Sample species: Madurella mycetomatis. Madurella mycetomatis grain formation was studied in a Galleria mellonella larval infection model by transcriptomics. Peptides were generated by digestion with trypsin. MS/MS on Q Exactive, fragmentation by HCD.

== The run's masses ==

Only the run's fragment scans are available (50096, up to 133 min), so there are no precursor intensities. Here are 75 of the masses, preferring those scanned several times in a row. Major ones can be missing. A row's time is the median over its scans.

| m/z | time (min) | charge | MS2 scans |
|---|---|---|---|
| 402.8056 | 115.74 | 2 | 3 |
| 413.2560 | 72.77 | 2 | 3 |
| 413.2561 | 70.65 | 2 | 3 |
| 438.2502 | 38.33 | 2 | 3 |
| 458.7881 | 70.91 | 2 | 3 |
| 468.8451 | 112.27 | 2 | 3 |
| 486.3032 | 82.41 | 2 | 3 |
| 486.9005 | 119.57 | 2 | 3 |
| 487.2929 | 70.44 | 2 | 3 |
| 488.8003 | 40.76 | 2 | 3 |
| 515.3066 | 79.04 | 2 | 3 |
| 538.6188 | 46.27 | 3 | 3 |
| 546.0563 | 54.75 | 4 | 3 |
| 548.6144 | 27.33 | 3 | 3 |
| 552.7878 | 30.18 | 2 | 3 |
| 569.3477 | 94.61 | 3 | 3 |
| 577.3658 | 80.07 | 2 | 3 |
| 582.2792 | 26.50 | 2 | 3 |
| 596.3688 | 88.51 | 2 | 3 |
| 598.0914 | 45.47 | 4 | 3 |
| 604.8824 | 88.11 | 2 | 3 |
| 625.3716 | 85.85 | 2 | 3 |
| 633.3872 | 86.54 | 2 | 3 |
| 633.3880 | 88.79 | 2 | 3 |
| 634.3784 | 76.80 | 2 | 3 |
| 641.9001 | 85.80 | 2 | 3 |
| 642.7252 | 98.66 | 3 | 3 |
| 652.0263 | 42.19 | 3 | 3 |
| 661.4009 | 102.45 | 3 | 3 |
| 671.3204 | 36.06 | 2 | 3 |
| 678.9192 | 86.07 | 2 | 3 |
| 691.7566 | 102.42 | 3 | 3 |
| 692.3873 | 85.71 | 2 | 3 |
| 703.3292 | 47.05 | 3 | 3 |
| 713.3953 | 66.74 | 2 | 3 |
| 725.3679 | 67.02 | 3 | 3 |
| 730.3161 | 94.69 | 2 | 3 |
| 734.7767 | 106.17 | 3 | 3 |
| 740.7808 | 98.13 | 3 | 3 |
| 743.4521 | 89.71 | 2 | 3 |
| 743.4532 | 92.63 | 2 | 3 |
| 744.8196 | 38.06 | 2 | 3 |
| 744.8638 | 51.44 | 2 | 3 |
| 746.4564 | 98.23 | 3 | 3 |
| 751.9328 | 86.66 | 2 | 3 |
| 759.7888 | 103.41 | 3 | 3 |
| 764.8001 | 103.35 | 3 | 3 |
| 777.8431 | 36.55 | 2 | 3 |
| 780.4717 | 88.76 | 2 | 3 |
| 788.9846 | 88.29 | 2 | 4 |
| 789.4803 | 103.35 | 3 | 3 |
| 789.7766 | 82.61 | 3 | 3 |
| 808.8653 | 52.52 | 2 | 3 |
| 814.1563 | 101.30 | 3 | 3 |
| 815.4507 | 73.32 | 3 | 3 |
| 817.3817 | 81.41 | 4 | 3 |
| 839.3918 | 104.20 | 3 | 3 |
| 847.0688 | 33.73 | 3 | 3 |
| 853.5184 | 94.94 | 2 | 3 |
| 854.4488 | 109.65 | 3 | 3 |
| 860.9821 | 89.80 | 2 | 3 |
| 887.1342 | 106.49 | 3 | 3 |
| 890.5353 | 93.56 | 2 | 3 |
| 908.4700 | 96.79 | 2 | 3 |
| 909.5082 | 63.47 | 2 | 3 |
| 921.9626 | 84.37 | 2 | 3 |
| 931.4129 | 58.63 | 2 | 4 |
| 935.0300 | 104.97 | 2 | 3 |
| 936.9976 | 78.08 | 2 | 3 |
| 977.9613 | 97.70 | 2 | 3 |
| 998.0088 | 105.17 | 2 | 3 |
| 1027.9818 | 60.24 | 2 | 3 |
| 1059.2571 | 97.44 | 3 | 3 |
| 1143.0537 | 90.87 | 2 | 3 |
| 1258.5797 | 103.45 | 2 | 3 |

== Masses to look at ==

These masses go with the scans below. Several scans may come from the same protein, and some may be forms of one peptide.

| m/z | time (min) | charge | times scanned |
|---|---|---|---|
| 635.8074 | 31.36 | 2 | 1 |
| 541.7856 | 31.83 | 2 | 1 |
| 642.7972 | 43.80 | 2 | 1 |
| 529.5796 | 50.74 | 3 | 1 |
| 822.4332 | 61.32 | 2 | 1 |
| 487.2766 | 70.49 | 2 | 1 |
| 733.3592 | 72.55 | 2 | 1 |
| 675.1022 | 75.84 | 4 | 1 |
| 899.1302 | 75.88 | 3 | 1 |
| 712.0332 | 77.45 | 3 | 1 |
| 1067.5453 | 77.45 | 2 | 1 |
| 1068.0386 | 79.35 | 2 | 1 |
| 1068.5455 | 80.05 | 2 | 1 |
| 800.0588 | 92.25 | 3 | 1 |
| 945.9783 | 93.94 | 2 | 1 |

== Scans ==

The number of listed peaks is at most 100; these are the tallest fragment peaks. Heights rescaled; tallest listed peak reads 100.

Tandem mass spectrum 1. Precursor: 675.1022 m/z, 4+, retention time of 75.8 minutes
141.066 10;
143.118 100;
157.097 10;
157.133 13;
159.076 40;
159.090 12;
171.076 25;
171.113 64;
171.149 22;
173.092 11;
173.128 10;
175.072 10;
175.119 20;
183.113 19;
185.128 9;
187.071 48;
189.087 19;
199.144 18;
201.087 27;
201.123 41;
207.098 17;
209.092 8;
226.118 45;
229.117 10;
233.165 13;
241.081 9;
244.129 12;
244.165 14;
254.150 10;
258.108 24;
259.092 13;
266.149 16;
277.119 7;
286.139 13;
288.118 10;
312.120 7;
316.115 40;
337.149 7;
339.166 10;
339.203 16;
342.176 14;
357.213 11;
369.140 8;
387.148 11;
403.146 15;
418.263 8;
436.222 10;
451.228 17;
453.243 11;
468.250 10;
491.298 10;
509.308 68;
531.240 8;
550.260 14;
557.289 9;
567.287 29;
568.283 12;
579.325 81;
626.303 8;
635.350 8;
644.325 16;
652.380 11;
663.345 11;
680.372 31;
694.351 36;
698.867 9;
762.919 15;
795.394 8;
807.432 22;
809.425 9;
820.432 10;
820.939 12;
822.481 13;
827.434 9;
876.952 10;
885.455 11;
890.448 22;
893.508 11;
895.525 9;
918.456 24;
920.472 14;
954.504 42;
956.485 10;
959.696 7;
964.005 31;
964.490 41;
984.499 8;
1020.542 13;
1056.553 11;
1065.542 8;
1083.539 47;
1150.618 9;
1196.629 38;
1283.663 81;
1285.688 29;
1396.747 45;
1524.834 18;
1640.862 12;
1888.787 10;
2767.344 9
Proposed sequence: AVVGEEALSAEDKLSLEFLDKFER via the M+2 peak
Certainty: very high, 99%
Matched peaks: {"143.118": "a2", "1283.663": "y10", "579.325": "y4", "171.113": "b2", "187.071": "int. GE", "1083.539": "y8", "226.118": "y3²⁺", "1396.747": "y11", "954.504": "y7", "201.123": "int. LS", "316.115": "int. GEE", "159.076": "int. SA", "1196.629": "y9", "694.351": "y5", "964.005": "y16²⁺", "567.287": "b6-H2O", "201.087": "int. EA", "807.432": "y6", "171.149": "int. VV-CO", "175.119": "y1", "183.113": "int. LS-H2O", "199.144": "int. VV", "1524.834": "y12", "451.228": "y3", "762.919": "y12²⁺", "403.146": "int. SAED", "920.472": "y15²⁺", "286.139": "int. VGE", "1020.542": "y17²⁺", "157.133": "int. AL-CO", "259.092": "int. EE", "244.129": "int. DK", "820.939": "y13²⁺+i", "173.092": "int. EA-CO", "387.148": "int. GEEA", "357.213": "int. DKL", "173.128": "int. LS-CO", "229.117": "int. LD", "141.066": "int. SA-H2O", "339.166": "y5-NH3²⁺", "157.097": "int. VG", "820.432": "y13²⁺", "288.118": "int. SAE", "185.128": "int. AL", "241.081": "int. EE-H2O", "698.867": "y11²⁺", "1065.542": "y8-H2O", "277.119": "int. EF"}

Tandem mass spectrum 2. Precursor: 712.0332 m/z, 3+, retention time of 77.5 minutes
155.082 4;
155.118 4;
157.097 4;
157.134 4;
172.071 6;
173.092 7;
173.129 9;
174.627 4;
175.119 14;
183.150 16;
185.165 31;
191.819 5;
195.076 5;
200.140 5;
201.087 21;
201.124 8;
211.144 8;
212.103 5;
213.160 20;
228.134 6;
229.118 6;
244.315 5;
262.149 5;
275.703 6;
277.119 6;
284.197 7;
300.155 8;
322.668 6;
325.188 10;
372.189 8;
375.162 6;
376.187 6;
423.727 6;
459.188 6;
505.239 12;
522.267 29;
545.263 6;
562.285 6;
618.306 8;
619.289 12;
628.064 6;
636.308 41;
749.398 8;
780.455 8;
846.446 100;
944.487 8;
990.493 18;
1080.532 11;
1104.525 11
Proposed sequence: VLAEEFLDINGSPINPYSR
Certainty: very high, 99%
Matched peaks: {"846.446": "y7", "636.308": "y5", "185.165": "a2", "522.267": "y4", "201.087": "int. AE", "213.160": "b2", "990.493": "y9", "183.150": "int. PI-CO", "175.119": "y1", "505.239": "y4-NH3", "619.289": "y5-NH3", "325.188": "int. PIN", "211.144": "int. PI", "201.124": "int. LD-CO", "749.398": "y6", "372.189": "int. INGS", "618.306": "y5-H2O", "284.197": "b3", "173.092": "int. AE-CO", "376.187": "int. FLD", "172.071": "int. NG", "277.119": "int. EF", "229.118": "int. LD", "423.727": "y7²⁺", "228.134": "int. IN", "200.140": "int. IN-CO", "262.149": "y2", "212.103": "int. NP"}

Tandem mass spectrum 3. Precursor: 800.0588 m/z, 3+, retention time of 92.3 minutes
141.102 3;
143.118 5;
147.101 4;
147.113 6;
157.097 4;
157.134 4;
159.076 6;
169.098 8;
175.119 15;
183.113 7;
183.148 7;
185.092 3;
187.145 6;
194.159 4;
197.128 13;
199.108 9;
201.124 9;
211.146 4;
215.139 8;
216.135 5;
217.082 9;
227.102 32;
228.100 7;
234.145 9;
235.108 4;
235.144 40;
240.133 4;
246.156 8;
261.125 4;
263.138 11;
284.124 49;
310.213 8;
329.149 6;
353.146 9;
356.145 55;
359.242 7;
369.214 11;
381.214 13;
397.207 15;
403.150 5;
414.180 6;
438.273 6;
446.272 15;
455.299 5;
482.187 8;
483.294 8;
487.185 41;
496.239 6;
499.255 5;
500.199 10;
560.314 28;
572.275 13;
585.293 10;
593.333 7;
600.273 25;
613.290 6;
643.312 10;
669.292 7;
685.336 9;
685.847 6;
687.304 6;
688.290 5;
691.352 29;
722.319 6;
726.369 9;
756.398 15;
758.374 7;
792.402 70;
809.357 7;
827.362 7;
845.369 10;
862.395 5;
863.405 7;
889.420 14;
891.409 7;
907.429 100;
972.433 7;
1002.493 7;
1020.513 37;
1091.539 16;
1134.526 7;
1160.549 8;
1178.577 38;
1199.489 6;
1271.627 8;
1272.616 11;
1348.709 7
Proposed sequence: VYPEEMISTGISAIDTMNSIAR
Certainty: very high, 99%
Matched peaks: {"907.429": "y8", "792.402": "y7", "356.145": "int. PEE", "487.185": "int. PEEM", "235.144": "a2", "1178.577": "y11", "1020.513": "y9", "227.102": "int. PE", "691.352": "y6", "560.314": "y5", "600.273": "b5-H2O", "1091.539": "y10", "175.119": "y1", "446.272": "y4", "889.420": "y8-H2O", "263.138": "b2", "199.108": "int. PE-CO", "217.082": "int. DT", "201.124": "int. IS", "246.156": "y2", "1348.709": "y13", "359.242": "y3", "183.113": "int. IS-H2O", "1002.493": "y9-H2O", "159.076": "int. TG", "687.304": "int. PEEMIS", "862.395": "b7", "261.125": "int. YP"}

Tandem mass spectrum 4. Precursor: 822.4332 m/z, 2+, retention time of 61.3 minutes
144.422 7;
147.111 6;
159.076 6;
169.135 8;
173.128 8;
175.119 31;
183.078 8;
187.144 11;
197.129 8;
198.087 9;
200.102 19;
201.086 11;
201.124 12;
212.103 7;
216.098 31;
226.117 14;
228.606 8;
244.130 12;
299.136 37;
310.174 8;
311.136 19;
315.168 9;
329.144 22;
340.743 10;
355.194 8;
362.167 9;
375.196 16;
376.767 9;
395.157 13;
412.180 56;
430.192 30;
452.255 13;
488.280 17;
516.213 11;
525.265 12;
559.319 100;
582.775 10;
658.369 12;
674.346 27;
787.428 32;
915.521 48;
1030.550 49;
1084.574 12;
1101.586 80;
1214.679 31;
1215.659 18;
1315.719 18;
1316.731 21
Proposed sequence: [Acetyl]-ASQTLADKLDAIAER
Certainty: very high, 99%
Matched peaks: {"559.319": "y5", "1101.586": "y10", "412.180": "b4-H2O", "1030.550": "y9", "915.521": "y8", "787.428": "y7", "175.119": "y1", "1214.679": "y11", "216.098": "int. SQ", "430.192": "b4", "674.346": "y6", "329.144": "b3", "1316.731": "y12+i", "311.136": "b3-H2O", "1315.719": "y12", "488.280": "y4", "375.196": "y3", "244.130": "int. DK", "658.369": "y12²⁺", "525.265": "b5-H2O", "201.086": "b2", "198.087": "int. SQ-H2O", "183.078": "b2-H2O"}

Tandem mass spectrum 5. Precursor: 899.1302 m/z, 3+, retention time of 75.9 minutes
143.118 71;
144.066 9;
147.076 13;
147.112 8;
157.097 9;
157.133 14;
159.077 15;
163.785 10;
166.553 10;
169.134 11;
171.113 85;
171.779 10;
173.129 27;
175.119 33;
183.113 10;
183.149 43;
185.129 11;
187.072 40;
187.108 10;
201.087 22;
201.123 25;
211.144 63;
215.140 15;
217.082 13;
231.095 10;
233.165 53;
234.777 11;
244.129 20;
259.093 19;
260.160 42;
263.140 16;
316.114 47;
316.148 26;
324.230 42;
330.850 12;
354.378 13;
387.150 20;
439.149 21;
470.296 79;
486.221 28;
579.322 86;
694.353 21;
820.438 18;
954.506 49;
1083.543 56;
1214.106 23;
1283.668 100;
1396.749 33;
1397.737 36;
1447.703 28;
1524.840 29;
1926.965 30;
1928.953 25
Proposed sequence: AVVGEEALSAEDKLSLEFLDKFER
Certainty: high, 90%
Matched peaks: {"1283.668": "y10", "579.322": "y4", "171.113": "b2", "143.118": "a2", "1083.543": "y8", "954.506": "y7", "316.114": "int. GEE", "175.119": "y1", "1396.749": "y11", "1926.965": "y16", "1524.840": "y12", "694.353": "y5", "387.150": "int. GEEA", "820.438": "y13²⁺"}

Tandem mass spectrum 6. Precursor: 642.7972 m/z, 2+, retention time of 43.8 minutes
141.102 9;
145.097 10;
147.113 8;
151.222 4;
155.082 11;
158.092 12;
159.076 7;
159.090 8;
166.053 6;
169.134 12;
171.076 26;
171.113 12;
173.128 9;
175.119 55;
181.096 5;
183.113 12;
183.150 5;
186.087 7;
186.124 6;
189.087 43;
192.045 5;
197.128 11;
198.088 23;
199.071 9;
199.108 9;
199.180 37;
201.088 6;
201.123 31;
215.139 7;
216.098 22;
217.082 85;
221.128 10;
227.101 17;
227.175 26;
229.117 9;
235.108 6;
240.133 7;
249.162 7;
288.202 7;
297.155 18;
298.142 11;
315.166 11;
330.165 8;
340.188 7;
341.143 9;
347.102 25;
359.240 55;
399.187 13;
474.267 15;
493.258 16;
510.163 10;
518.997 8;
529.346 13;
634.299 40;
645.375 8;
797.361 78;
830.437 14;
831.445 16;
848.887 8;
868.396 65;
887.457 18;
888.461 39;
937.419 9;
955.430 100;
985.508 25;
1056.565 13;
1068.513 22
Proposed sequence: TDLSAYC[Carbamidomethyl]DALR
Certainty: very high, 99%
Matched peaks: {"955.430": "y8", "217.082": "b2", "797.361": "y6", "868.396": "y7", "175.119": "y1", "359.240": "y3", "189.087": "a2", "634.299": "y5", "201.123": "int. LS", "347.102": "int. C[Carbamidomethyl]DA", "1068.513": "y9", "474.267": "y4", "399.187": "y6²⁺", "158.092": "y1-NH3", "183.113": "int. LS-H2O", "510.163": "int. AYC[Carbamidomethyl]D", "937.419": "y8-H2O", "229.117": "int. DL", "199.071": "b2-H2O", "173.128": "int. LS-CO", "330.165": "b3", "159.076": "int. SA", "288.202": "y2", "235.108": "int. AY"}

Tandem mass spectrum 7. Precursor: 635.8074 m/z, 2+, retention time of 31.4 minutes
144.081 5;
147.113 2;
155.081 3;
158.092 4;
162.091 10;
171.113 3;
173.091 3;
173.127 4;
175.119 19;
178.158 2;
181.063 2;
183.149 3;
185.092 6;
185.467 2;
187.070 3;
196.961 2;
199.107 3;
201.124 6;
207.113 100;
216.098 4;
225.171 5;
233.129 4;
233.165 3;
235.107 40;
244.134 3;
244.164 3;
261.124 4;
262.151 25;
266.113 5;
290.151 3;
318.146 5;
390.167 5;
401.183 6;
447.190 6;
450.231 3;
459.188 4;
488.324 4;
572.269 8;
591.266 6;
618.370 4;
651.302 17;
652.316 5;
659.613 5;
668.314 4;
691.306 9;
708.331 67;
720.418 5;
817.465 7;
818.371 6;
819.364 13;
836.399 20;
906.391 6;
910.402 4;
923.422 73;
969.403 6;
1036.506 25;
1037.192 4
Proposed sequence: SFISQGPYESR
Certainty: very high, 99%
Matched peaks: {"207.113": "a2", "923.422": "y8", "708.331": "y6", "235.107": "b2", "1036.506": "y9", "262.151": "y2", "175.119": "y1", "819.364": "y7-NH3", "691.306": "y6-NH3", "201.124": "int. IS", "906.391": "y8-NH3", "447.190": "int. GPYE", "818.371": "y7-H2O", "318.146": "int. GPY", "390.167": "int. PYE", "233.129": "int. PY-CO", "216.098": "int. SQ", "173.127": "int. IS-CO", "261.124": "int. PY", "158.092": "y1-NH3", "155.081": "int. GP"}

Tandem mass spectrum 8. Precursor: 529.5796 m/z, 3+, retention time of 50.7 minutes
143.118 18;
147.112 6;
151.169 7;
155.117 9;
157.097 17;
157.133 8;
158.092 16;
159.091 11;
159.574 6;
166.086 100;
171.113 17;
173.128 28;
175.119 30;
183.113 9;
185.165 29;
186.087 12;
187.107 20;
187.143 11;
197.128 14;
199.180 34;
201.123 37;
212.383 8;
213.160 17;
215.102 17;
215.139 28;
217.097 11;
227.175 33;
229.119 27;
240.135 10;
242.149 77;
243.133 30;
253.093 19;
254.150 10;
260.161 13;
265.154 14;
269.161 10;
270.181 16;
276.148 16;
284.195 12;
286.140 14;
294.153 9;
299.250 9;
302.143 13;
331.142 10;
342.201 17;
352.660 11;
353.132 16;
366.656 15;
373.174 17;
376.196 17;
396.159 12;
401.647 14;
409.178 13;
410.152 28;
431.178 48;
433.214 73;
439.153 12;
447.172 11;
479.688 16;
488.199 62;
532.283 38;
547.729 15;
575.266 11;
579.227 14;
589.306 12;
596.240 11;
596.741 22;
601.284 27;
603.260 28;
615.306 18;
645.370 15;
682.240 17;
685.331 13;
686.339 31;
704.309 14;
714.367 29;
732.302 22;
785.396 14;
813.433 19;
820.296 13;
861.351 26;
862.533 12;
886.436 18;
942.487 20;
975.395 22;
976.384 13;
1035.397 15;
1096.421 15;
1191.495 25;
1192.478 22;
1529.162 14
Proposed sequence: GVHDGHEENFSIVF
Certainty: very high, 99%
Matched peaks: {"166.086": "y1", "488.199": "b9²⁺", "431.178": "b8²⁺", "603.260": "b6", "861.351": "b8", "1191.495": "b11-H2O", "732.302": "b7", "975.395": "b9", "596.741": "b11-NH3²⁺", "1192.478": "b11-NH3", "157.097": "b2", "479.688": "b9-NH3²⁺", "276.148": "b3-H2O", "366.656": "b7²⁺", "265.154": "y2", "704.309": "a7", "409.178": "b4", "439.153": "int. DGHE", "447.172": "int. HDGH", "575.266": "a6", "596.240": "b11-H2O²⁺", "294.153": "b3"}

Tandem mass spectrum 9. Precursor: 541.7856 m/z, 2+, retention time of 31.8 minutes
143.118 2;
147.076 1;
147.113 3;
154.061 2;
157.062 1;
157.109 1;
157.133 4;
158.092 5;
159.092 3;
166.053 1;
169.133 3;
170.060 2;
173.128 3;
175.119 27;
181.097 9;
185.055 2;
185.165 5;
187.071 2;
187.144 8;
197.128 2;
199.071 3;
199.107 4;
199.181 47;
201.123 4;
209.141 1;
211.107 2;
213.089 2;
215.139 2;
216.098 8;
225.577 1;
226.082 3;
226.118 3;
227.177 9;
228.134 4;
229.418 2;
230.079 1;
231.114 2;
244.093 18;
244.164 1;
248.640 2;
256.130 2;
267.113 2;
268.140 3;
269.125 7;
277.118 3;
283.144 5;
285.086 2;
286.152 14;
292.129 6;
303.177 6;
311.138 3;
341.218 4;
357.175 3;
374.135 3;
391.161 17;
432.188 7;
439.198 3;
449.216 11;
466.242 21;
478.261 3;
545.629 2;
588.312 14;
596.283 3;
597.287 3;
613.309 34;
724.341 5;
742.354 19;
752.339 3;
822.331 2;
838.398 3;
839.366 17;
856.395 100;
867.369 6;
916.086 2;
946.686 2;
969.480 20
Proposed sequence: IINEFYQR
Certainty: very high, 99%
Matched peaks: {"856.395": "y6", "199.181": "a2", "613.309": "y4", "175.119": "y1", "466.242": "y3", "969.480": "y7", "742.354": "y5", "244.093": "int. NE", "839.366": "y6-NH3", "391.161": "int. NEF", "286.152": "y2-NH3", "449.216": "y3-NH3", "227.177": "b2", "216.098": "int. NE-CO", "303.177": "y2", "292.129": "int. YQ", "158.092": "y1-NH3", "724.341": "y5-H2O", "283.144": "int. FY-CO", "341.218": "b3", "228.134": "int. IN", "439.198": "int. FYQ", "277.118": "int. EF", "226.082": "int. NE-H2O", "357.175": "int. INE", "311.138": "int. FY", "596.283": "y4-NH3", "157.109": "y1-H2O"}

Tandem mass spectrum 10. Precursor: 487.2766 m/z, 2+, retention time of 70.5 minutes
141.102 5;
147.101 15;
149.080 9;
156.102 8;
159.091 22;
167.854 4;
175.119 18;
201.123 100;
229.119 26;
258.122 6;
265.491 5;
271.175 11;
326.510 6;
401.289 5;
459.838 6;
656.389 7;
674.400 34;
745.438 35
Proposed sequence: DLAWSLLR
Certainty: very high, 98%
Matched peaks: {"201.123": "a2", "745.438": "y6", "674.400": "y5", "229.119": "b2", "159.091": "immonium W", "175.119": "y1", "271.175": "y2-NH3", "656.389": "y5-H2O", "258.122": "int. AW", "401.289": "y3"}

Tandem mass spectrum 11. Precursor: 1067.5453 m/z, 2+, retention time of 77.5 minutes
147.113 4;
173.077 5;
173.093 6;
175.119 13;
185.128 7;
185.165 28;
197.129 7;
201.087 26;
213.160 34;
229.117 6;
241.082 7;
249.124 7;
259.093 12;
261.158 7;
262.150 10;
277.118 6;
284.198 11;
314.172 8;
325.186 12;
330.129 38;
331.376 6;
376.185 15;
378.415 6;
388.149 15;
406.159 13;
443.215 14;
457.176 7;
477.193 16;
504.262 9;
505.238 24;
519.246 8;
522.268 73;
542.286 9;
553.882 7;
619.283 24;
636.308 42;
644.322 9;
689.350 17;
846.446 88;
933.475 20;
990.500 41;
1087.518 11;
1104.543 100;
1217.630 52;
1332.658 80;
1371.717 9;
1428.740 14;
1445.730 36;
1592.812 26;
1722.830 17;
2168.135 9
The same neutral mass as scan 2, in a different charge state and at about the same time. Recurring here: scan 2's b2, b3, y1, y2, y4, y5, y7 and y9.
Proposed sequence: VLAEEFLDINGSPINPYSR
Certainty: very high, 99%
Matched peaks: {"1104.543": "y10", "846.446": "y7", "1332.658": "y12", "522.268": "y4", "1217.630": "y11", "636.308": "y5", "990.500": "y9", "330.129": "int. AEE", "1445.730": "y13", "213.160": "b2", "185.165": "a2", "1592.812": "y14", "201.087": "int. AE", "505.238": "y4-NH3", "619.283": "y5-NH3", "933.475": "y8", "689.350": "b6", "388.149": "int. EEF-H2O", "376.185": "int. FLD", "443.215": "int. LAEE", "175.119": "y1", "406.159": "int. EEF", "259.093": "int. EE", "325.186": "int. PIN", "1087.518": "y10-NH3", "284.198": "b3", "262.150": "y2", "504.262": "y4-H2O", "542.286": "b5", "314.172": "int. LAE", "519.246": "int. EEFL", "249.124": "int. EF-CO", "241.082": "int. EE-H2O", "261.158": "int. FL", "185.128": "int. LA", "229.117": "int. LD", "173.093": "int. AE-CO", "277.118": "int. EF"}

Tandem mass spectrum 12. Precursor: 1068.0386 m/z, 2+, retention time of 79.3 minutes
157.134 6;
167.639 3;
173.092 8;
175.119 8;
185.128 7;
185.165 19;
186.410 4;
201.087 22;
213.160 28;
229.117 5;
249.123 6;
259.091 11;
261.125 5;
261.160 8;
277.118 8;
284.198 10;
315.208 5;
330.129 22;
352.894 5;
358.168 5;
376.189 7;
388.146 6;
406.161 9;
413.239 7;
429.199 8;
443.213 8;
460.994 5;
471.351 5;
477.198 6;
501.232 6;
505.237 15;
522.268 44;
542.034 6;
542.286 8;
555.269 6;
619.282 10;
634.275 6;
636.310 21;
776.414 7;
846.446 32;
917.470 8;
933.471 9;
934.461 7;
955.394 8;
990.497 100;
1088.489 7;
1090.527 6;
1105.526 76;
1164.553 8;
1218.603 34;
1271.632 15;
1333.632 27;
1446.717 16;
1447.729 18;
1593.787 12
Relative to scan 2, the neutral mass is about 0.98 Da heavier. The peaks in common include that scan's b2, b3, y1, y4, y5, y7 and y9.
Proposed sequence: VLAEEFLDIN[Deamidated]GSPINPYSR
Certainty: very high, 99%
Matched peaks: {"990.497": "y9", "1105.526": "y10", "522.268": "y4", "1218.603": "y11", "846.446": "y7", "213.160": "b2", "1333.632": "y12", "201.087": "int. AE", "330.129": "int. AEE", "636.310": "y5", "185.165": "a2", "1447.729": "y13+i", "1446.717": "y13", "1271.632": "b12-H2O", "505.237": "y4-NH3", "1593.787": "y14", "259.091": "int. EE", "284.198": "b3", "619.282": "y5-NH3", "406.161": "int. EEF", "933.471": "y8", "917.470": "b8", "542.286": "b5", "173.092": "int. AE-CO", "443.213": "int. LAEE", "175.119": "y1", "277.118": "int. EF", "261.160": "int. FL", "1088.489": "y10-NH3", "185.128": "int. LA", "413.239": "b4", "376.189": "int. FLD", "477.198": "int. AEEF", "249.123": "int. EF-CO", "157.134": "int. LA-CO", "229.117": "int. LD", "261.125": "int. PY"}

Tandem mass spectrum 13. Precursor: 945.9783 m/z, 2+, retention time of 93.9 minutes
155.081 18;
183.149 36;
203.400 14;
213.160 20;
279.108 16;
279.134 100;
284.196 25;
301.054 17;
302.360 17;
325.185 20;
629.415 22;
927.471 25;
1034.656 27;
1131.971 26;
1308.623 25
Relative to scan 11, this peptide measures about 243.13 Da lighter. Recurring here: that scan's b2 and b3. Moved by the same mass: scan 11's y4 to 279.134 (y2 here).
Proposed sequence: VLAEEFLDINGSPINPY
Certainty: low, 60%
Runners-up: something unlisted [low, 40%]
Matched peaks: {"279.134": "y2", "284.196": "b3", "325.185": "int. PIN", "213.160": "b2"}

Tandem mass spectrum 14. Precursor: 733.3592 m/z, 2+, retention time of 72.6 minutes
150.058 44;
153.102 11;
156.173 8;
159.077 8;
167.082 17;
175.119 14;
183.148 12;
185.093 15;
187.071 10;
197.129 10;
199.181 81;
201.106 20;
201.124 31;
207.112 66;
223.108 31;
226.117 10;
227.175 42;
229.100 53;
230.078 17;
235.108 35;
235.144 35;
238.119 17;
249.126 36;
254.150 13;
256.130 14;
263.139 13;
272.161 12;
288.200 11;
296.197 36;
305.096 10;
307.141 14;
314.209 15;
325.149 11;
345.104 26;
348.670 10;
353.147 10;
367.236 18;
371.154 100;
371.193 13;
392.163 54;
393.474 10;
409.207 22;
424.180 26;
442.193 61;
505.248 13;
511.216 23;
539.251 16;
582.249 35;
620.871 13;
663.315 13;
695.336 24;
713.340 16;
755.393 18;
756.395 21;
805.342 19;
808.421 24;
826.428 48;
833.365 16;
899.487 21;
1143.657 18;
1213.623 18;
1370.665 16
Proposed sequence: not identified

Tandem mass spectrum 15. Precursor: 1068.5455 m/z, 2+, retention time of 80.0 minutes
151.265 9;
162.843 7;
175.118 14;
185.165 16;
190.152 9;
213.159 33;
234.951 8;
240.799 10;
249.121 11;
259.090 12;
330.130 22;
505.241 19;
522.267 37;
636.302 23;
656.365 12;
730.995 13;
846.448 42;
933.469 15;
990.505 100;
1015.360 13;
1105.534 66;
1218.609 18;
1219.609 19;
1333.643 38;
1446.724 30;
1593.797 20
Proposed sequence: VLAEEFLDIN[Deamidated]GSPINPYSR via the M+1 peak
Certainty: high, 90%
Matched peaks: {"990.505": "y9", "1105.534": "y10", "846.448": "y7", "1333.643": "y12", "522.267": "y4", "213.159": "b2", "1446.724": "y13", "636.302": "y5", "330.130": "int. AEE", "1593.797": "y14", "1219.609": "y11+i", "505.241": "y4-NH3", "1218.609": "y11", "185.165": "a2", "933.469": "y8", "175.118": "y1", "259.090": "int. EE"}

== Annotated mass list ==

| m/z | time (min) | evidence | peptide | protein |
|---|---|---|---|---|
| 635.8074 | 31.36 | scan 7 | SFISQGPYESR | Vacuolar proton pump subunit B (A0A175WI88) |
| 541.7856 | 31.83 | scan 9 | IINEFYQR | Vacuolar proton pump subunit B (A0A175WI88) |
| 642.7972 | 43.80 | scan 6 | TDLSAYC[Carbamidomethyl]DALR | Vacuolar proton pump subunit B (A0A175WI88) |
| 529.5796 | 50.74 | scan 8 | GVHDGHEENFSIVF | Vacuolar proton pump subunit B (A0A175WI88) |
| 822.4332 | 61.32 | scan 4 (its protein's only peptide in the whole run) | [Acetyl]-ASQTLADKLDAIAER | (RS)-norcoclaurine 6-O-methyltransferase (A0A175W9Z5) (rests on one peptide) |
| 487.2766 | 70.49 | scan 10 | DLAWSLLR | Vacuolar proton pump subunit B (A0A175WI88) |
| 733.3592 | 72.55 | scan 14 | unlabelled | - |
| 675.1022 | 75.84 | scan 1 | AVVGEEALSAEDKLSLEFLDKFER via the M+2 peak | Vacuolar proton pump subunit B (A0A175WI88) |
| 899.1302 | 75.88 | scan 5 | AVVGEEALSAEDKLSLEFLDKFER | Vacuolar proton pump subunit B (A0A175WI88) |
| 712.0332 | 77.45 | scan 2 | VLAEEFLDINGSPINPYSR | Vacuolar proton pump subunit B (A0A175WI88) |
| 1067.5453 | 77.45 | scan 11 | VLAEEFLDINGSPINPYSR | Vacuolar proton pump subunit B (A0A175WI88) |
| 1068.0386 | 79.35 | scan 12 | VLAEEFLDIN[Deamidated]GSPINPYSR | Vacuolar proton pump subunit B (A0A175WI88) |
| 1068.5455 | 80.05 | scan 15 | VLAEEFLDIN[Deamidated]GSPINPYSR via the M+1 peak | Vacuolar proton pump subunit B (A0A175WI88) |
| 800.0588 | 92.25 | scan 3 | VYPEEMISTGISAIDTMNSIAR | Vacuolar proton pump subunit B (A0A175WI88) |
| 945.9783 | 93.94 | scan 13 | VLAEEFLDINGSPINPY (uncertain) | Vacuolar proton pump subunit B (A0A175WI88), if the peptide is right |

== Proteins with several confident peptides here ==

- Scans 1, 2, 3, 5, 6, 7, 8, 9, 10, 11, 12 and 15: 8 peptides of Vacuolar proton pump subunit B (MMYC01_200754, A0A175WI88). These scans cover residues 116-156, 193-206, 273-283, 412-446, 453-460 and 474-481 of its 511 residues. Scan 13 may belong here too.